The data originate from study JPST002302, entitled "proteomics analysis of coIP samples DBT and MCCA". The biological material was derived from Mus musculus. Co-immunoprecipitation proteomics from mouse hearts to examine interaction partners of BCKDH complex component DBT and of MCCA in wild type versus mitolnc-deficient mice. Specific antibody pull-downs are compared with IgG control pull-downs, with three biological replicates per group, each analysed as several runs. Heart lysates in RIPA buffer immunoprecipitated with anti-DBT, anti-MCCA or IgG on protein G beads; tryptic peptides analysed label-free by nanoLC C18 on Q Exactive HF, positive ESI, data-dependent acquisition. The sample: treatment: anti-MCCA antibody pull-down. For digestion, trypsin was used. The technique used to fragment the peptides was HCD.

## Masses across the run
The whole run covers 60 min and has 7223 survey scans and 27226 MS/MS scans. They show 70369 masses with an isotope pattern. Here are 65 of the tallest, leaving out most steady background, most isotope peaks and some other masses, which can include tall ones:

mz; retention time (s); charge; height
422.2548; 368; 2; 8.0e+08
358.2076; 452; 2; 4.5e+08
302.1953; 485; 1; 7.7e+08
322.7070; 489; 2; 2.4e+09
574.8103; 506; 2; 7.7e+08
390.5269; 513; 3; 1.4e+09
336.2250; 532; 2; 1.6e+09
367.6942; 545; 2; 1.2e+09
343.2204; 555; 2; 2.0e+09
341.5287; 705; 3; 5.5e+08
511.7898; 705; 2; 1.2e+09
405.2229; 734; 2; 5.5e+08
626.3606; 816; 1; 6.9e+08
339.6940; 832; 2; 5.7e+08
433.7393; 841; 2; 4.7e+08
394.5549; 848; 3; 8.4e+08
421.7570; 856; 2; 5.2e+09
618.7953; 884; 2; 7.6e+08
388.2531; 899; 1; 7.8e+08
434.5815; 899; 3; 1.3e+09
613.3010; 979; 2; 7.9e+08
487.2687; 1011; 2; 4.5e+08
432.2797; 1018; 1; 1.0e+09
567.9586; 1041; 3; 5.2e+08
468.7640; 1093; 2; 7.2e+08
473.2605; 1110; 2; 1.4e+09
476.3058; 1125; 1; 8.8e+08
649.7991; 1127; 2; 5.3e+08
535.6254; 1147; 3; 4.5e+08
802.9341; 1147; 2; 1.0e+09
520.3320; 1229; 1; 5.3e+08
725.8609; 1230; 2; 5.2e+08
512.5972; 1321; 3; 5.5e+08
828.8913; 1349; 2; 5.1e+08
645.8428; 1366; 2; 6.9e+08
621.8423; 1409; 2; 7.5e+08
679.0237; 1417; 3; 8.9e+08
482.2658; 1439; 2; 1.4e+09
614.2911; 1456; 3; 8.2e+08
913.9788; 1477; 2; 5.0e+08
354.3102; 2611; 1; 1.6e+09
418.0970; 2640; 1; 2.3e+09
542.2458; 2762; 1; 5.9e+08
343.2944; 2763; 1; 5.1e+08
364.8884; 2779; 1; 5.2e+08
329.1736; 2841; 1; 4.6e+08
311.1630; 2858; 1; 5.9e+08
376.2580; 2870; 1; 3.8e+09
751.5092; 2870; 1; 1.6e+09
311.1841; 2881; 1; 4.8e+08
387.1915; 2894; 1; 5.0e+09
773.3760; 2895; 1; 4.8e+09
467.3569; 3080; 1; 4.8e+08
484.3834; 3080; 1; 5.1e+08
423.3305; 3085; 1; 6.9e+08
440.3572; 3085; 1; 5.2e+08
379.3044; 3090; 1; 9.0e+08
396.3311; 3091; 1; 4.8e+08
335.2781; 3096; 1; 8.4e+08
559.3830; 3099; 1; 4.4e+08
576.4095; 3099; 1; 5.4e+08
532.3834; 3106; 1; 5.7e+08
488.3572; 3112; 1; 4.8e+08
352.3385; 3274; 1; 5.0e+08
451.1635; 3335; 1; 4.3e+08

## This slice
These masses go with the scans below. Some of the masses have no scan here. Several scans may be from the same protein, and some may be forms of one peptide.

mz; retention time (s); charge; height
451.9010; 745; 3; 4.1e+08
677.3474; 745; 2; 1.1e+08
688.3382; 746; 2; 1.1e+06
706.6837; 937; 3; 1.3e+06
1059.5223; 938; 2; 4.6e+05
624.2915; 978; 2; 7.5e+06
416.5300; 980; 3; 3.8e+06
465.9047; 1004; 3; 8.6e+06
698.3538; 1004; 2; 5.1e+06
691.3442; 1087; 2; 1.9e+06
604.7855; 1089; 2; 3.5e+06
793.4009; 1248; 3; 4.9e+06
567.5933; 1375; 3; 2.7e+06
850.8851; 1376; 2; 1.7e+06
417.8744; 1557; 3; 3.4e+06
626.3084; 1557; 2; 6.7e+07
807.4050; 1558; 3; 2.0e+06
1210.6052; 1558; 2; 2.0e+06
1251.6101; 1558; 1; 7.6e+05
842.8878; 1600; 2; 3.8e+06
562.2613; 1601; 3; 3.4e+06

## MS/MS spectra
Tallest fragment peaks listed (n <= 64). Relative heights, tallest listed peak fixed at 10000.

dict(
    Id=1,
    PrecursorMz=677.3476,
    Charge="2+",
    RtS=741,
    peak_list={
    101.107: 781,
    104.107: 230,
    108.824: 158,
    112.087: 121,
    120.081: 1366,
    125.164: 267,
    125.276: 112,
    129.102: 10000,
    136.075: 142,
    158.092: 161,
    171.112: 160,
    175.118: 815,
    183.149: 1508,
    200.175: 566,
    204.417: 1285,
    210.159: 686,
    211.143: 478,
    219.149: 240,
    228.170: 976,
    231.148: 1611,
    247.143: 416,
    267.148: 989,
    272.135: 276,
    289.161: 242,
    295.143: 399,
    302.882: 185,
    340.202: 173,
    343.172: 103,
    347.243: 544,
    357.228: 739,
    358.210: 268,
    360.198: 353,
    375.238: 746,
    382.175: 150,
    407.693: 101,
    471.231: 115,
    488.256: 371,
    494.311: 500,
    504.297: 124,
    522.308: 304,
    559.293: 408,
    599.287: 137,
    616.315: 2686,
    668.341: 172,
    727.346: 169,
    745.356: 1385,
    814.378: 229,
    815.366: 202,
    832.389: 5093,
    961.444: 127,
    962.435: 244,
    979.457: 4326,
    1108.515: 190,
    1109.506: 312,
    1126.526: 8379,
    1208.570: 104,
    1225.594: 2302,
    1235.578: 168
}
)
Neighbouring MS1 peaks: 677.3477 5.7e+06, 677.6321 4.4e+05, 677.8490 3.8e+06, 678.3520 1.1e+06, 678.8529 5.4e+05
Interpretation: KVFFSEGAQANR
Confidence in the match: very high, 99%
Ion assignments: a1 = 101.107, Imm-R-NH3 = 112.087, Imm-F = 120.081, y1-NH3 = 158.092, y1 = 175.118, a2 = 200.175, b2-H2O = 210.159, b2-NH3 = 211.143, VF-CO internal = 219.149, b2 = 228.170, VF internal = 247.143, FF-CO internal = 267.148, y2-NH3 = 272.135, y2 = 289.161, FF internal = 295.143, y3-NH3 = 343.172, a3 = 347.243, b3-H2O = 357.228, b3-NH3 = 358.210, y3 = 360.198, b3 = 375.238, FFS internal = 382.175, y8-H2O++ = 407.693, y4-NH3 = 471.231, y4 = 488.256, a4 = 494.311, b4-H2O = 504.297, b4 = 522.308, y5 = 559.293, y6-NH3 = 599.287, y6 = 616.315, precursor-H2O++ = 668.341, y7-H2O = 727.346, y7 = 745.356, y8-H2O = 814.378, y8-NH3 = 815.366, y8 = 832.389, y9-H2O = 961.444, y9-NH3 = 962.435, y9 = 979.457, y10-H2O = 1108.515, y10-NH3 = 1109.506, y10 = 1126.526, y11-NH3 = 1208.570, y11 = 1225.594

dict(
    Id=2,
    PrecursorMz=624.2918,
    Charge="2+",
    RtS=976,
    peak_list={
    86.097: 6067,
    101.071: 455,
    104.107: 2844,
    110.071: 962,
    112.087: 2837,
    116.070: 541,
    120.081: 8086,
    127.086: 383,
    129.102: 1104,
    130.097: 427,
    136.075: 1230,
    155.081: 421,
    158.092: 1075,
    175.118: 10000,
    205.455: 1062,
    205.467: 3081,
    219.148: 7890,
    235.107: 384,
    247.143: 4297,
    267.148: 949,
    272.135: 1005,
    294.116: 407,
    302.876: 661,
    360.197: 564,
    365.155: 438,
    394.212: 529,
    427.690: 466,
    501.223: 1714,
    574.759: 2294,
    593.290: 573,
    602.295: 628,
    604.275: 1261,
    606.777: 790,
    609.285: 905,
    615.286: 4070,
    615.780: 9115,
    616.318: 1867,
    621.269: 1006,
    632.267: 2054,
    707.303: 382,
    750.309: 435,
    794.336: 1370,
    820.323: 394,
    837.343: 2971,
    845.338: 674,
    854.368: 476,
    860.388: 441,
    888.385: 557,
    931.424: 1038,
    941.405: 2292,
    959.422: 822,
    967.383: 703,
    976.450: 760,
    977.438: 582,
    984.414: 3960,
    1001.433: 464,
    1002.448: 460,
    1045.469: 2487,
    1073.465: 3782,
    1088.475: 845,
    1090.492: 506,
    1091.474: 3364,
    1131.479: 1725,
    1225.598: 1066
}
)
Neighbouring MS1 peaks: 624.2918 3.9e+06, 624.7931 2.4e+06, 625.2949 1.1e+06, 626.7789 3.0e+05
Relative to scan 1, the neutral mass is about 106.11 Da lighter. The peaks in common include that scan's y1, y3 and y6.
Interpretation: VFFSEGAQANR, carrying a sodium ion in place of a proton (+21.982 Da) at an undetermined site
Confidence in the match: high, 90%
Ion assignments: Imm-Q = 101.071, Imm-R-NH3 = 112.087, Imm-F = 120.081, y1-NH3 = 158.092, y1 = 175.118, a2 = 219.148, FS internal = 235.107, b2 = 247.143, y2-NH3 = 272.135, y3 = 360.197, b3 = 394.212, y8++ = 427.690, y9++ = 501.223, y10++ = 574.759, a5 = 604.275, precursor-H2O++ = 615.286, precursor-NH3++ = 615.780, y6 = 616.318, b5 = 632.267, y7-NH3 = 750.309, y8-NH3 = 837.343, y8 = 854.368, a8 = 860.388, b8 = 888.385, a9 = 931.424, b9-H2O = 941.405, b9 = 959.422, y9-NH3 = 984.414, y9 = 1001.433, a10 = 1045.469, b10 = 1073.465, y10-NH3 = 1131.479

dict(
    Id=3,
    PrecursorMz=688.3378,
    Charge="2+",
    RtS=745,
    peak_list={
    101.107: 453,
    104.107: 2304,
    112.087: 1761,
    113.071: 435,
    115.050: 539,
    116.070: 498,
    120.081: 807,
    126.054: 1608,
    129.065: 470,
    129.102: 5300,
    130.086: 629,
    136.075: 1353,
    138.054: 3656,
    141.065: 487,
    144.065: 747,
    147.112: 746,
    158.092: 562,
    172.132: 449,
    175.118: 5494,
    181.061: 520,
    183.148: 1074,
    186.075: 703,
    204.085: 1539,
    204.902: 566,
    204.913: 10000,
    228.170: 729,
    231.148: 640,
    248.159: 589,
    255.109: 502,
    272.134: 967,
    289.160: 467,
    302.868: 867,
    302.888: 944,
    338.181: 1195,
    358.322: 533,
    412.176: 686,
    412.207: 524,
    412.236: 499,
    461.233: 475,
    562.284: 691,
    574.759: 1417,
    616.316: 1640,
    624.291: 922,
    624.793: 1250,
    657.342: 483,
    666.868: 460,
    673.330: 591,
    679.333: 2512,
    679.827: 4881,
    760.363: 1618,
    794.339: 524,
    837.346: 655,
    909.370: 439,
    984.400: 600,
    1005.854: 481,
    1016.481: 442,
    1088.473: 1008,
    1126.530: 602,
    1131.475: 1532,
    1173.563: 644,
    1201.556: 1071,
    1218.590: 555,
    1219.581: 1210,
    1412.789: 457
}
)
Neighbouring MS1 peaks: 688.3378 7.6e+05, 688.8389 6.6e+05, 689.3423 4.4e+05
Relative to scan 1, this peptide measures about 21.98 Da heavier. Shared peaks include scan 1's b2, y1, y2 and y6.
Interpretation: KVFFSEGAQANR with a sodium ion in place of a proton (+21.982 Da); the site is not settled
Confidence in the match: high, 90%
Ion assignments: a1 = 101.107, Imm-R-NH3 = 112.087, Imm-F = 120.081, y1-NH3 = 158.092, y1 = 175.118, b2 = 228.170, y2-NH3 = 272.134, y2 = 289.160, y10++ = 574.759, y6 = 616.316, y11++ = 624.291, y11++ iso1 = 624.793, precursor-H2O++ = 679.333, precursor-NH3++ = 679.827, b6 = 760.363, y8-NH3 = 837.346, b9 = 1016.481, y10-NH3 = 1131.475, a11 = 1173.563, b11 = 1201.556

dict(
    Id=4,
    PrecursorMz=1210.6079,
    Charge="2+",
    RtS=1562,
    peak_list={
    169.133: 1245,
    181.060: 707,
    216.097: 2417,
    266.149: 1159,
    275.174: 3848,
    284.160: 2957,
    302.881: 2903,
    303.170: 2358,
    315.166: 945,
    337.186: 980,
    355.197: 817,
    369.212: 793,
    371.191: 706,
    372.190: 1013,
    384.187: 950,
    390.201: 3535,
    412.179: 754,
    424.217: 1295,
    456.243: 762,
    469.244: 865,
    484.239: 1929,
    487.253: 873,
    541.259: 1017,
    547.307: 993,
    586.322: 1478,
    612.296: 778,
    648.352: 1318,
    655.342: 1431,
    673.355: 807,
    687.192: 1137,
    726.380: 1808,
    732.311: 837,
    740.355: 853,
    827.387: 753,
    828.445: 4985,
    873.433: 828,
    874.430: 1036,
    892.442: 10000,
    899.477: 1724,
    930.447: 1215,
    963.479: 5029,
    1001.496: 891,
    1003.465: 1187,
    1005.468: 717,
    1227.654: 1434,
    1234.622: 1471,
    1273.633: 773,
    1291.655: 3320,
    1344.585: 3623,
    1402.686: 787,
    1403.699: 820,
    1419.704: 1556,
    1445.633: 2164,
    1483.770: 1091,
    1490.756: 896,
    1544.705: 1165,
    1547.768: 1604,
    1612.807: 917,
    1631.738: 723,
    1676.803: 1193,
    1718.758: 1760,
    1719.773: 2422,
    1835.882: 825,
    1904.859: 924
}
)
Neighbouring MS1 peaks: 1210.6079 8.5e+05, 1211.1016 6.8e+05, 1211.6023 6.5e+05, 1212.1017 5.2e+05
Interpretation: (+26)-YLSPVSAEGAQGGTIAPM(ox)TGTIEK
Confidence in the match: high, 85%
Ion assignments: GGT internal = 216.097, SPV-H2O internal = 266.149, a2 = 275.174, SPV internal = 284.160, b2 = 303.170, PVSA internal = 355.197, SPVS internal = 371.191, b3-H2O = 372.190, b3 = 390.201, b4-H2O = 469.244, PVSAE internal = 484.239, b4 = 487.253, PVSAEG internal = 541.259, y5 = 547.307, b5 = 586.322, y6 = 648.352, b6-H2O = 655.342, b6 = 673.355, b7-H2O = 726.380, y8-CH4SO = 828.445, b8 = 873.433, y18++ = 874.430, y8 = 892.442, y9-CH4SO = 899.477, b9 = 930.447, y9 = 963.479, b10 = 1001.496, y13-CH4SO = 1227.654, y12 = 1234.622, y13-H2O = 1273.633, y13 = 1291.655, y14-NH3 = 1402.686, y14-NH3 iso1 = 1403.699, y14 = 1419.704, y16-CH4SO = 1483.770, y15 = 1490.756, y16 = 1547.768, y17-CH4SO = 1612.807, y17 = 1676.803

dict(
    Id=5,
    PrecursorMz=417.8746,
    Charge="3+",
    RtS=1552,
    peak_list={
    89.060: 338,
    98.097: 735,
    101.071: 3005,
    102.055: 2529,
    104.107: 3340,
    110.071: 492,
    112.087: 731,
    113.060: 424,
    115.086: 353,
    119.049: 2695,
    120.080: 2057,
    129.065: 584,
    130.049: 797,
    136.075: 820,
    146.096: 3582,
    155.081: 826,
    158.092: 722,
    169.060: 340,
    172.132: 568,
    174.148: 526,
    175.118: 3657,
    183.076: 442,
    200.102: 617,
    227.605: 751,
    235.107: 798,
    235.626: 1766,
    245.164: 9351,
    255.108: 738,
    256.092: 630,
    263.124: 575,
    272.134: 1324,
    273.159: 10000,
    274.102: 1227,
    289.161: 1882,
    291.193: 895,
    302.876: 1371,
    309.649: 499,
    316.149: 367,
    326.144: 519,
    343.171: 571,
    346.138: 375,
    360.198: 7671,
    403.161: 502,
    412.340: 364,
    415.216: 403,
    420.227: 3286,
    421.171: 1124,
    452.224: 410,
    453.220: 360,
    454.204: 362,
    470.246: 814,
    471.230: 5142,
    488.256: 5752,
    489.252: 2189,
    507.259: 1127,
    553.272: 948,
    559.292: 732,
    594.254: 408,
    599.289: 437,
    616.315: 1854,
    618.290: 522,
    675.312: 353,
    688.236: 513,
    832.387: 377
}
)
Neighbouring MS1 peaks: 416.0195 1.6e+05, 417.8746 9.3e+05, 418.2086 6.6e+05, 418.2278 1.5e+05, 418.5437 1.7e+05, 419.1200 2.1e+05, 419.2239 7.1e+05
Against scan 2, the neutral mass is about 4.03 Da heavier. Shared peaks include that scan's y1, y3 and y6.
Interpretation: (+26)-VFFSEGAQANR
Confidence in the match: high, 90%
Ion assignments: a1 = 98.097, Imm-Q = 101.071, Imm-E = 102.055, Imm-R-NH3 = 112.087, Imm-F = 120.080, GA internal = 129.065, y1-NH3 = 158.092, y1 = 175.118, AQ internal = 200.102, FS internal = 235.107, a2 = 245.164, SEG-H2O internal = 256.092, y2-NH3 = 272.134, b2 = 273.159, SEG internal = 274.102, y2 = 289.161, y3-NH3 = 343.171, y3 = 360.198, b3 = 420.227, FSEG internal = 421.171, y4-H2O = 470.246, y4-NH3 = 471.230, y4 = 488.256, b4-H2O = 489.252, b4 = 507.259, y5 = 559.292, y6-NH3 = 599.289, y6 = 616.315, b5-H2O = 618.290, b6-H2O = 675.312, y8 = 832.387

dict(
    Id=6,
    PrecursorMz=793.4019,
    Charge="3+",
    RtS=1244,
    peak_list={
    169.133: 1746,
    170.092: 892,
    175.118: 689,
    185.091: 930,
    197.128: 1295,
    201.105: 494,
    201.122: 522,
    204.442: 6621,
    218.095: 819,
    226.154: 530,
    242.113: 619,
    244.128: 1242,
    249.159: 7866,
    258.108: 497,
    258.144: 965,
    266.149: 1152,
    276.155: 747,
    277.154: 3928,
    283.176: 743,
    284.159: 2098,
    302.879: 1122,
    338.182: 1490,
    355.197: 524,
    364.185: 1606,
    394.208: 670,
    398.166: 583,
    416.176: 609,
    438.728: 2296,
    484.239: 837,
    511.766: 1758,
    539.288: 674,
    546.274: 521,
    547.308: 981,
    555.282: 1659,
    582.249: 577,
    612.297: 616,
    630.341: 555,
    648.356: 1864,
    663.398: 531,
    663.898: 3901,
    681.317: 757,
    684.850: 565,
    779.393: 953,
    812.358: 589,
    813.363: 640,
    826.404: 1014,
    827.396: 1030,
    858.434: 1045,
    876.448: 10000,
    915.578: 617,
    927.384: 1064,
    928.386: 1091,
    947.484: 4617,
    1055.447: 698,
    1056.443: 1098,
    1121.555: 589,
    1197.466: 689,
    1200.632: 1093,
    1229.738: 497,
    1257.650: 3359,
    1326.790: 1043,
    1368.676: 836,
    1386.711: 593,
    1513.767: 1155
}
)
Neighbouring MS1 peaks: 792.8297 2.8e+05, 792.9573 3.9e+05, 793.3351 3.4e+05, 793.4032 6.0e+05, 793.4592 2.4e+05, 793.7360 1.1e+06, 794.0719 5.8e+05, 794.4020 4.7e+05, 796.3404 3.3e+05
Interpretation: YLSPVSAEGAQGGTIAPMTGTIEK
Confidence in the match: high, 90%
Ion assignments: PV-CO internal = 169.133, SP internal = 185.091, PV internal = 197.128, LS internal = 201.122, a2 = 249.159, AEG internal = 258.108, y2-H2O = 258.144, SPV-H2O internal = 266.149, y2 = 276.155, b2 = 277.154, SPV internal = 284.159, PVSA internal = 355.197, b3 = 364.185, y8++ = 438.728, PVSAE internal = 484.239, y5 = 547.308, y6-H2O = 630.341, y6 = 648.356, y7 = 779.393, y8-H2O = 858.434, y8 = 876.448, y9 = 947.484, y12-H2O = 1200.632, y13-H2O = 1257.650, y16-H2O = 1513.767

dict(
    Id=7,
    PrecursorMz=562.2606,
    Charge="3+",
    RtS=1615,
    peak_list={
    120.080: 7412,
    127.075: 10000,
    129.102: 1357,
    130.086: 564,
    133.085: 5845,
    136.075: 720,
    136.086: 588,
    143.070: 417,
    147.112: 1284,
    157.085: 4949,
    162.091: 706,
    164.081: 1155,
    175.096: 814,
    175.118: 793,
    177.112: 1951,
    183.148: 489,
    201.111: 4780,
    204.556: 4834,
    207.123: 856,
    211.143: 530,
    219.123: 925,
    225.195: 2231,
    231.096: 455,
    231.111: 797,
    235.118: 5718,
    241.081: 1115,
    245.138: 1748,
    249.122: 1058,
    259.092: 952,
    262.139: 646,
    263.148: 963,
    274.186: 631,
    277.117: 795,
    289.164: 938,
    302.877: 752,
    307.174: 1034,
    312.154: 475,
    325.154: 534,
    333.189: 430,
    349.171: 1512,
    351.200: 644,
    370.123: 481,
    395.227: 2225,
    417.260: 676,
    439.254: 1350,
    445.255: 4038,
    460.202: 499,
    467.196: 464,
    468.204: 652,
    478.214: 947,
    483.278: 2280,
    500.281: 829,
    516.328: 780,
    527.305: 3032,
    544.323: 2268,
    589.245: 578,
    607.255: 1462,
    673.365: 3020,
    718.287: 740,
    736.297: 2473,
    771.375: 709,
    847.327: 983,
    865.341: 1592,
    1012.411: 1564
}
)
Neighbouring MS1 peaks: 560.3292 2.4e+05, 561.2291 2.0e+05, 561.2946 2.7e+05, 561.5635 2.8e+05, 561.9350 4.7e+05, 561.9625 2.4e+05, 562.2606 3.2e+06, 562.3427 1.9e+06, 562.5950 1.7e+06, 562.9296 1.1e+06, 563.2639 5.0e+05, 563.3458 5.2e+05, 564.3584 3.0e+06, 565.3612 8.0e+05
Interpretation: (+26)-HAPLVEFEEEESDK
Confidence in the match: high, 85%
Ion assignments: Imm-F = 120.080, y1-H2O = 129.102, y1-NH3 = 130.086, a1 = 136.086, y1 = 147.112, b1 = 164.081, a2 = 207.123, y4-NH3++ = 231.096, b2 = 235.118, y2 = 262.139, y3 = 349.171, a4 = 417.260, PLVE internal = 439.254, b4 = 445.255, y4-H2O = 460.202, y4 = 478.214, a5 = 516.328, b5 = 544.323, y5-H2O = 589.245, y5 = 607.255, b6 = 673.365, y6-H2O = 718.287, y6 = 736.297, y7-H2O = 847.327, y7 = 865.341, y8 = 1012.411

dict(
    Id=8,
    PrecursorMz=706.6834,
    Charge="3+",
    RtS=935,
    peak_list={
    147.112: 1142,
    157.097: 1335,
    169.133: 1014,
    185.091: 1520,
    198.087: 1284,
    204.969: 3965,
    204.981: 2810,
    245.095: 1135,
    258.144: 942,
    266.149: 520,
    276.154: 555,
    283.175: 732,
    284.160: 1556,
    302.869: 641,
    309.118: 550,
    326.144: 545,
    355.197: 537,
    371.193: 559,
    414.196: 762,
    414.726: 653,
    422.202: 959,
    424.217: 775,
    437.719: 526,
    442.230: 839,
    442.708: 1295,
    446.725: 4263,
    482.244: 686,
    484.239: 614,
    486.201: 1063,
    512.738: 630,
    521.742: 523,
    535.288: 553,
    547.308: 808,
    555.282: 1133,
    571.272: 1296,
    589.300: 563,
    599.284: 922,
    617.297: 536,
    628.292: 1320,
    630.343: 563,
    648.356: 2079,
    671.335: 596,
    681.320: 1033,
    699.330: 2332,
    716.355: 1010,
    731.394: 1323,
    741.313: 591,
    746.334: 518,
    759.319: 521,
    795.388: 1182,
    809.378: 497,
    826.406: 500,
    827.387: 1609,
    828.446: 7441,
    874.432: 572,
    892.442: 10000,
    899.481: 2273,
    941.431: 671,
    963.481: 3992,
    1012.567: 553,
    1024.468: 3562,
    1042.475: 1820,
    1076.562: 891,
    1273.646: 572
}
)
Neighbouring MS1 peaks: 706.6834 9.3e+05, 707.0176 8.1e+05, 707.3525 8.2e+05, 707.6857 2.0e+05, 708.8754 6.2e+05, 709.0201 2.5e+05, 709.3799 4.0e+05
Relative to scan 6, this peptide measures about 260.16 Da lighter. Shared peaks include that scan's y2, y5 and y6.
Interpretation: SPVSAEGAQGGTIAPM(ox)TGTIEK
Confidence in the match: very high, 98%
Ion assignments: y1 = 147.112, a2 = 157.097, b2 = 185.091, PM(ox) internal = 245.095, y2-H2O = 258.144, b3-H2O = 266.149, y2 = 276.154, b3 = 284.160, PVSA internal = 355.197, b4 = 371.193, y8-CH4SO++ = 414.726, b5-H2O = 424.217, y8-H2O++ = 437.719, b5 = 442.230, y8++ = 446.725, y9++ = 482.244, PVSAE internal = 484.239, y5 = 547.308, b6 = 571.272, PM(ox)TGTI internal = 617.297, b7 = 628.292, y6-H2O = 630.343, y6 = 648.356, a8 = 671.335, b8-H2O = 681.320, b8 = 699.330, y7-CH4SO = 731.394, y7 = 795.388, b9-H2O = 809.378, b9 = 827.387, y8-CH4SO = 828.446, y18++ = 874.432, y8 = 892.442, y9-CH4SO = 899.481, b11 = 941.431, y9 = 963.481, y10-CH4SO = 1012.567, b12-H2O = 1024.468, b12 = 1042.475, y10 = 1076.562, y13-H2O = 1273.646

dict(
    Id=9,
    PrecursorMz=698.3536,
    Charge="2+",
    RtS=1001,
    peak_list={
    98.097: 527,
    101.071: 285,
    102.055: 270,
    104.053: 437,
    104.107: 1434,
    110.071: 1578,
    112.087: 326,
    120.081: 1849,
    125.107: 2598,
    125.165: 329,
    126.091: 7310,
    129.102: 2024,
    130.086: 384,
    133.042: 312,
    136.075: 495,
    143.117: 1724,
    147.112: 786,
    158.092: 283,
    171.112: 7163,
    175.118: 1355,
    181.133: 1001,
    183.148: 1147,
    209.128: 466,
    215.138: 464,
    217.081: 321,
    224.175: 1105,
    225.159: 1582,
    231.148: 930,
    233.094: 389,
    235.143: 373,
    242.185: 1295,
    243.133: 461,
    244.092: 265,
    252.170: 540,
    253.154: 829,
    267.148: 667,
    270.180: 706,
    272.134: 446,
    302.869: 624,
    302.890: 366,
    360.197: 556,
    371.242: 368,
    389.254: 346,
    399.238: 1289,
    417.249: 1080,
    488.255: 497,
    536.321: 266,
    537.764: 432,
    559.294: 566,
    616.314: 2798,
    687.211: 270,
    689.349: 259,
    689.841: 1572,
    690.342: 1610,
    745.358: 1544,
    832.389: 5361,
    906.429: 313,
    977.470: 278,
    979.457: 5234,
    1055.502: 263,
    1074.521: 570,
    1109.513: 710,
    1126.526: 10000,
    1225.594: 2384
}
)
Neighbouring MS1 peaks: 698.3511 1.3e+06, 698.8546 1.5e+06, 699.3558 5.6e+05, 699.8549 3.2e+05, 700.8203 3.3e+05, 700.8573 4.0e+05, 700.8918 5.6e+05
Relative to scan 1, the neutral mass is about 42.01 Da heavier. The peaks in common include scan 1's y4, y5, y6, y7, y8, y9, y10 and y11. Shifted by that mass: scan 1's b2 to 270.180, b3 to 417.249.
Interpretation: (ac)-KVFFSEGAQANR
Confidence in the match: high, 90%
Ion assignments: Imm-Q = 101.071, Imm-E = 102.055, Imm-R-NH3 = 112.087, Imm-F = 120.081, a1 = 143.117, y1-NH3 = 158.092, b1 = 171.112, y1 = 175.118, SE internal = 217.081, a2 = 242.185, b2-H2O = 252.170, b2-NH3 = 253.154, b2 = 270.180, y2-NH3 = 272.134, y3 = 360.197, a3 = 389.254, b3-H2O = 399.238, b3 = 417.249, y4 = 488.255, y5 = 559.294, y6 = 616.314, precursor-H2O++ = 689.349, precursor-NH3++ = 689.841, precursor-NH3++ iso1 = 690.342, y7 = 745.358, y8 = 832.389, y9 = 979.457, y10 = 1126.526, y11 = 1225.594

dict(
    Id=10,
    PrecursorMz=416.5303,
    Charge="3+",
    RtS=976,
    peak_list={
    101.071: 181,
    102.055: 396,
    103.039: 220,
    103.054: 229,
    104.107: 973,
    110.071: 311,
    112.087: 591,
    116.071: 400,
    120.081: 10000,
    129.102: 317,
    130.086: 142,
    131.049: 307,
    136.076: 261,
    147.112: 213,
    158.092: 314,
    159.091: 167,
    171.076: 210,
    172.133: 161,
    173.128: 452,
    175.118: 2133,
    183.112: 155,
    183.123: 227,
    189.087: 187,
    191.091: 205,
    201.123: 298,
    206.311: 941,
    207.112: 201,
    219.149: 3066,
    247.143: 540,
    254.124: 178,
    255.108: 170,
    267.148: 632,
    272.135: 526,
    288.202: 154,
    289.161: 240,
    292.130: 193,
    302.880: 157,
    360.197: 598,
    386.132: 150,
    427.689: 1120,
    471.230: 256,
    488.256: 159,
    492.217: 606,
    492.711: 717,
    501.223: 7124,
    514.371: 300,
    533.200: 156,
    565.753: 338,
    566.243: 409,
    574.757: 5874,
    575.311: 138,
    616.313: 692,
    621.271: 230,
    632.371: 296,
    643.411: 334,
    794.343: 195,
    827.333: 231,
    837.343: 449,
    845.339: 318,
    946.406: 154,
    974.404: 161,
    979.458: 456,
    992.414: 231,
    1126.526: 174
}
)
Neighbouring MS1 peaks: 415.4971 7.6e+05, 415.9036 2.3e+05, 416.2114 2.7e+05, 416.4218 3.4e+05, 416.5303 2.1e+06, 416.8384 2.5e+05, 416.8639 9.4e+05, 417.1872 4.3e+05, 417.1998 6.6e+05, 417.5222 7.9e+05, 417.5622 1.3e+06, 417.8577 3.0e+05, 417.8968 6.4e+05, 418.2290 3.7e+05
The same neutral mass as scan 2, at another charge and at about the same time. Shared peaks include scan 2's b2, y1, y3, y6, y8++, y9++ and y10++.
Interpretation: VFFSEGAQANR, carrying a sodium ion in place of a proton (+21.982 Da) at an undetermined site
Confidence in the match: high, 90%
Ion assignments: Imm-Q = 101.071, Imm-R-NH3 = 112.087, Imm-F = 120.081, y1-NH3 = 158.092, y1 = 175.118, a2 = 219.149, b2 = 247.143, y2-NH3 = 272.135, y2 = 289.161, y3 = 360.197, FSE(na) internal = 386.132, y8++ = 427.689, y4-NH3 = 471.230, y4 = 488.256, y9-H2O++ = 492.217, y9-NH3++ = 492.711, y9++ = 501.223, FFSE(na) internal = 533.200, y10-H2O++ = 565.753, y10-NH3++ = 566.243, y10++ = 574.757, y6 = 616.313, y8-NH3 = 837.343

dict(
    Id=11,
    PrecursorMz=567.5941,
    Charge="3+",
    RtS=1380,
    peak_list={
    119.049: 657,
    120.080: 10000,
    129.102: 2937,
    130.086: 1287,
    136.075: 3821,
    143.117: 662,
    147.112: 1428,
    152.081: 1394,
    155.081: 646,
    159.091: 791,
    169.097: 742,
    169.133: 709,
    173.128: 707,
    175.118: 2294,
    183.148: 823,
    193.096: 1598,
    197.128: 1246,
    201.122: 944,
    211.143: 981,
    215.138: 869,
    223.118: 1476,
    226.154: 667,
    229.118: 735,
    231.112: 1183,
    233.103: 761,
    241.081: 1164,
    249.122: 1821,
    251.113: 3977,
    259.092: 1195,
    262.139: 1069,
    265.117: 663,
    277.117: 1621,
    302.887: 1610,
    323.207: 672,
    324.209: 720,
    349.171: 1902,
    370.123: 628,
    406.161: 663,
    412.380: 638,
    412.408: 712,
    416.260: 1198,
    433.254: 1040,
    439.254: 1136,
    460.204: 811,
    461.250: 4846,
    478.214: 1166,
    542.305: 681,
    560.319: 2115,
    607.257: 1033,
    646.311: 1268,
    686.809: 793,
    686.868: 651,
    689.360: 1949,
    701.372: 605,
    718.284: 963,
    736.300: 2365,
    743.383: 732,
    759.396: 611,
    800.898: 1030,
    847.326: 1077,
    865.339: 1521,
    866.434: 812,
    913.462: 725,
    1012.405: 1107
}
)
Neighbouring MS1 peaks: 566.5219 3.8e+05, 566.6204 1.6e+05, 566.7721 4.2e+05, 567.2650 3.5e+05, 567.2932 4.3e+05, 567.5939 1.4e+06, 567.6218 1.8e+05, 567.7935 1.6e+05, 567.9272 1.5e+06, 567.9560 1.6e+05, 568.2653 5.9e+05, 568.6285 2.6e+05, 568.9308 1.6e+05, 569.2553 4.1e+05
Compared with scan 7, this peptide measures about 16.00 Da heavier. The peaks in common include that scan's y1, y2, y3, y4, y5, y6, y7 and y8. Shifted by that mass: scan 7's b2 to 251.113, b4 to 461.250, b5 to 560.319, b6 to 689.360.
Interpretation: (ac)-HAPLVEFEEEESDK
Confidence in the match: high, 85%
Ion assignments: Imm-F = 120.080, y1-H2O = 129.102, y1-NH3 = 130.086, y1 = 147.112, a1 = 152.081, AP internal = 169.097, PL-CO internal = 183.148, VE-CO internal = 201.122, PL internal = 211.143, a2 = 223.118, VE internal = 229.118, b2-H2O = 233.103, EE-H2O internal = 241.081, EF-CO internal = 249.122, b2 = 251.113, EE internal = 259.092, y2 = 262.139, EF internal = 277.117, y3 = 349.171, EFE internal = 406.161, a4 = 433.254, PLVE internal = 439.254, y4-H2O = 460.204, b4 = 461.250, y4 = 478.214, b5-H2O = 542.305, b5 = 560.319, y5 = 607.257, b6 = 689.360, y6-H2O = 718.284, y6 = 736.300, y7-H2O = 847.326, y7 = 865.339, y8 = 1012.405

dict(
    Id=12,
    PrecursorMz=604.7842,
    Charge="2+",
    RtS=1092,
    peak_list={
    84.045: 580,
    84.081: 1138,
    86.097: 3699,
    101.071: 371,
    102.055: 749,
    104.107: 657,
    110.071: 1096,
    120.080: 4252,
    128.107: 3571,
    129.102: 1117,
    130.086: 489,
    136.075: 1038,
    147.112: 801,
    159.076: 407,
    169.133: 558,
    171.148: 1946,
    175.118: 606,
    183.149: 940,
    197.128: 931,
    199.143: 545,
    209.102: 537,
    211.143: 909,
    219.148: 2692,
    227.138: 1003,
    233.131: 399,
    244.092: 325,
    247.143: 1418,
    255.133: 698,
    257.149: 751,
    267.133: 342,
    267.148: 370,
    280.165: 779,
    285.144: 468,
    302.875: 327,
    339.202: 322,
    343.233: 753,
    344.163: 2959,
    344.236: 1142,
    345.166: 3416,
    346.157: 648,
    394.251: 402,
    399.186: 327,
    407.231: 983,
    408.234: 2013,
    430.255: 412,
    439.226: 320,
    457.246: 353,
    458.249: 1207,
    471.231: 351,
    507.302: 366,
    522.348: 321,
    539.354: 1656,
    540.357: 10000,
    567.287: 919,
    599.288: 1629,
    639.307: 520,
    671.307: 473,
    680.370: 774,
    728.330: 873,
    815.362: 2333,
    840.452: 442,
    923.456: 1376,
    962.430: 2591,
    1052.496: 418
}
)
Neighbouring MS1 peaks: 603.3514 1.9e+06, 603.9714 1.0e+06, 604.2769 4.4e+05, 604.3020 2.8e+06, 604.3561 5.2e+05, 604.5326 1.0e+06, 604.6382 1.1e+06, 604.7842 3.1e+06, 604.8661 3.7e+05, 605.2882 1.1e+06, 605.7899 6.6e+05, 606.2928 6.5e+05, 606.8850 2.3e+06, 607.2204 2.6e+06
Relative to scan 2, this peptide measures about 39.02 Da lighter. Recurring here: scan 2's b2 and y1. Moved by the same mass: scan 2's y8 to 815.362, y9 to 962.430.
Interpretation: VFFSEGAQAN(-nh3)R
Confidence in the match: low, 55%
Next best: VFFSEGAQ(-nh3)ANR - very low, 20%
Ion assignments (best match): Imm-E-H2O = 84.045, Imm-Q = 101.071, Imm-E = 102.055, Imm-F = 120.080, y1 = 175.118, a2 = 219.148, b2 = 247.143, y4 = 471.231, y6 = 599.288, y7 = 728.330, y8 = 815.362, y9 = 962.430

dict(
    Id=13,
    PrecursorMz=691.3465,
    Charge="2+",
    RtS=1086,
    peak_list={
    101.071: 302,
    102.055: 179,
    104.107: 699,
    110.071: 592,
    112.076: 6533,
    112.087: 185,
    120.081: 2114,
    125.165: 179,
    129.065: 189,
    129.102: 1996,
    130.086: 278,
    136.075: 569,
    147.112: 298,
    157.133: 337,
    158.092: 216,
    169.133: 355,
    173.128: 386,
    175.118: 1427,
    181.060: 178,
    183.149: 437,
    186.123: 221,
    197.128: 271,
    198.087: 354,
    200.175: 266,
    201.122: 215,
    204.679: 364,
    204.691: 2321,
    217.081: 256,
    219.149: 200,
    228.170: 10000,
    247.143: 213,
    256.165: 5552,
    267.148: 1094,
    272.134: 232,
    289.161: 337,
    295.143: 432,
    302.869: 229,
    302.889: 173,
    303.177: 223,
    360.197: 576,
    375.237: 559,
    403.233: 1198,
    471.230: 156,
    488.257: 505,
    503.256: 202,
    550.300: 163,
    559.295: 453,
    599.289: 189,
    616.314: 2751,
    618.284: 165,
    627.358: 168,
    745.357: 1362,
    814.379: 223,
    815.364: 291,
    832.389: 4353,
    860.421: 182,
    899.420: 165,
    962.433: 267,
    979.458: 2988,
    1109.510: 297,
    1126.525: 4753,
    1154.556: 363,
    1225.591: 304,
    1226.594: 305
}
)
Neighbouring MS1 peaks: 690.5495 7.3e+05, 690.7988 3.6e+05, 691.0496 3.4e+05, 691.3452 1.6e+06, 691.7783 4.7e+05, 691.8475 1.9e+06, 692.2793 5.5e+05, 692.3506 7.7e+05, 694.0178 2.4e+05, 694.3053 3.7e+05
Against scan 1, the neutral mass is about 28.00 Da heavier. The peaks in common include that scan's y4, y5, y6, y7, y8, y9, y10 and y11. Shifted by that mass: that scan's b2 to 256.165, b3 to 403.233, b4 to 550.300.
Interpretation: K(fo)VFFSEGAQANR
Confidence in the match: high, 85%
Ion assignments: Imm-Q = 101.071, Imm-E = 102.055, Imm-R-NH3 = 112.087, Imm-F = 120.081, GA internal = 129.065, a1 = 129.102, y1-NH3 = 158.092, y1 = 175.118, SE internal = 217.081, VF-CO internal = 219.149, a2 = 228.170, VF internal = 247.143, b2 = 256.165, FF-CO internal = 267.148, y2-NH3 = 272.134, y2 = 289.161, FF internal = 295.143, y3 = 360.197, a3 = 375.237, b3 = 403.233, y4-NH3 = 471.230, y4 = 488.257, b4 = 550.300, y5 = 559.295, y6-NH3 = 599.289, y6 = 616.314, y7 = 745.357, y8-H2O = 814.379, y8-NH3 = 815.364, y8 = 832.389, y9-NH3 = 962.433, y9 = 979.458, y10 = 1126.525, y11 = 1225.591, y11 iso1 = 1226.594

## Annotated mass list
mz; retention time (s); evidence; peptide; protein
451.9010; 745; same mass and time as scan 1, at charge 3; KVFFSEGAQANR; Mccc1
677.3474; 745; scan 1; KVFFSEGAQANR; Mccc1
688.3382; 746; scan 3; KVFFSEGAQANR plus a sodium ion in place of a proton (+21.982 Da), site not determined; Mccc1
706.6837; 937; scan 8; SPVSAEGAQGGTIAPM(ox)TGTIEK; Mccc1
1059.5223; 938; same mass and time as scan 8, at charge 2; SPVSAEGAQGGTIAPM(ox)TGTIEK; Mccc1
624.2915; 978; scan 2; VFFSEGAQANR plus a sodium ion in place of a proton (+21.982 Da), site not determined; Mccc1
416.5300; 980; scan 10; VFFSEGAQANR and a sodium ion in place of a proton (+21.982 Da), position not fixed by the fragments; Mccc1
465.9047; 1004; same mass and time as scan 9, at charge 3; (ac)-KVFFSEGAQANR; Mccc1
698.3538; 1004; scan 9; (ac)-KVFFSEGAQANR; Mccc1
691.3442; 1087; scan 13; K(fo)VFFSEGAQANR; Mccc1
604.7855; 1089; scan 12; VFFSEGAQAN(-nh3)R (uncertain); Mccc1, if the peptide is right
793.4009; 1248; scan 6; YLSPVSAEGAQGGTIAPMTGTIEK; Mccc1
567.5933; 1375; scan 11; (ac)-HAPLVEFEEEESDK; Mccc1
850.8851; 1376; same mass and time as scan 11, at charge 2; (ac)-HAPLVEFEEEESDK; Mccc1
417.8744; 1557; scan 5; (+26)-VFFSEGAQANR; Mccc1
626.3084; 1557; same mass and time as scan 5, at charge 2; (+26)-VFFSEGAQANR; Mccc1
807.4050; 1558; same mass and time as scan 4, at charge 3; (+26)-YLSPVSAEGAQGGTIAPM(ox)TGTIEK; Mccc1
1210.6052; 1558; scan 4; (+26)-YLSPVSAEGAQGGTIAPM(ox)TGTIEK; Mccc1
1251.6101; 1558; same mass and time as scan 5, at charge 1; (+26)-VFFSEGAQANR; Mccc1
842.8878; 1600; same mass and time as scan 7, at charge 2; (+26)-HAPLVEFEEEESDK; Mccc1
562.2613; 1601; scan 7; (+26)-HAPLVEFEEEESDK; Mccc1

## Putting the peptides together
- Scans 1, 2, 3, 4, 5, 6, 7, 8, 9, 10, 11 and 13: 5 peptides of Methylcrotonoyl-CoA carboxylase subunit alpha, mitochondrial (Mccc1, Q99MR8). These scans cover residues 632-655 and 692-717 of its 717 residues. Scan 12 may belong here too.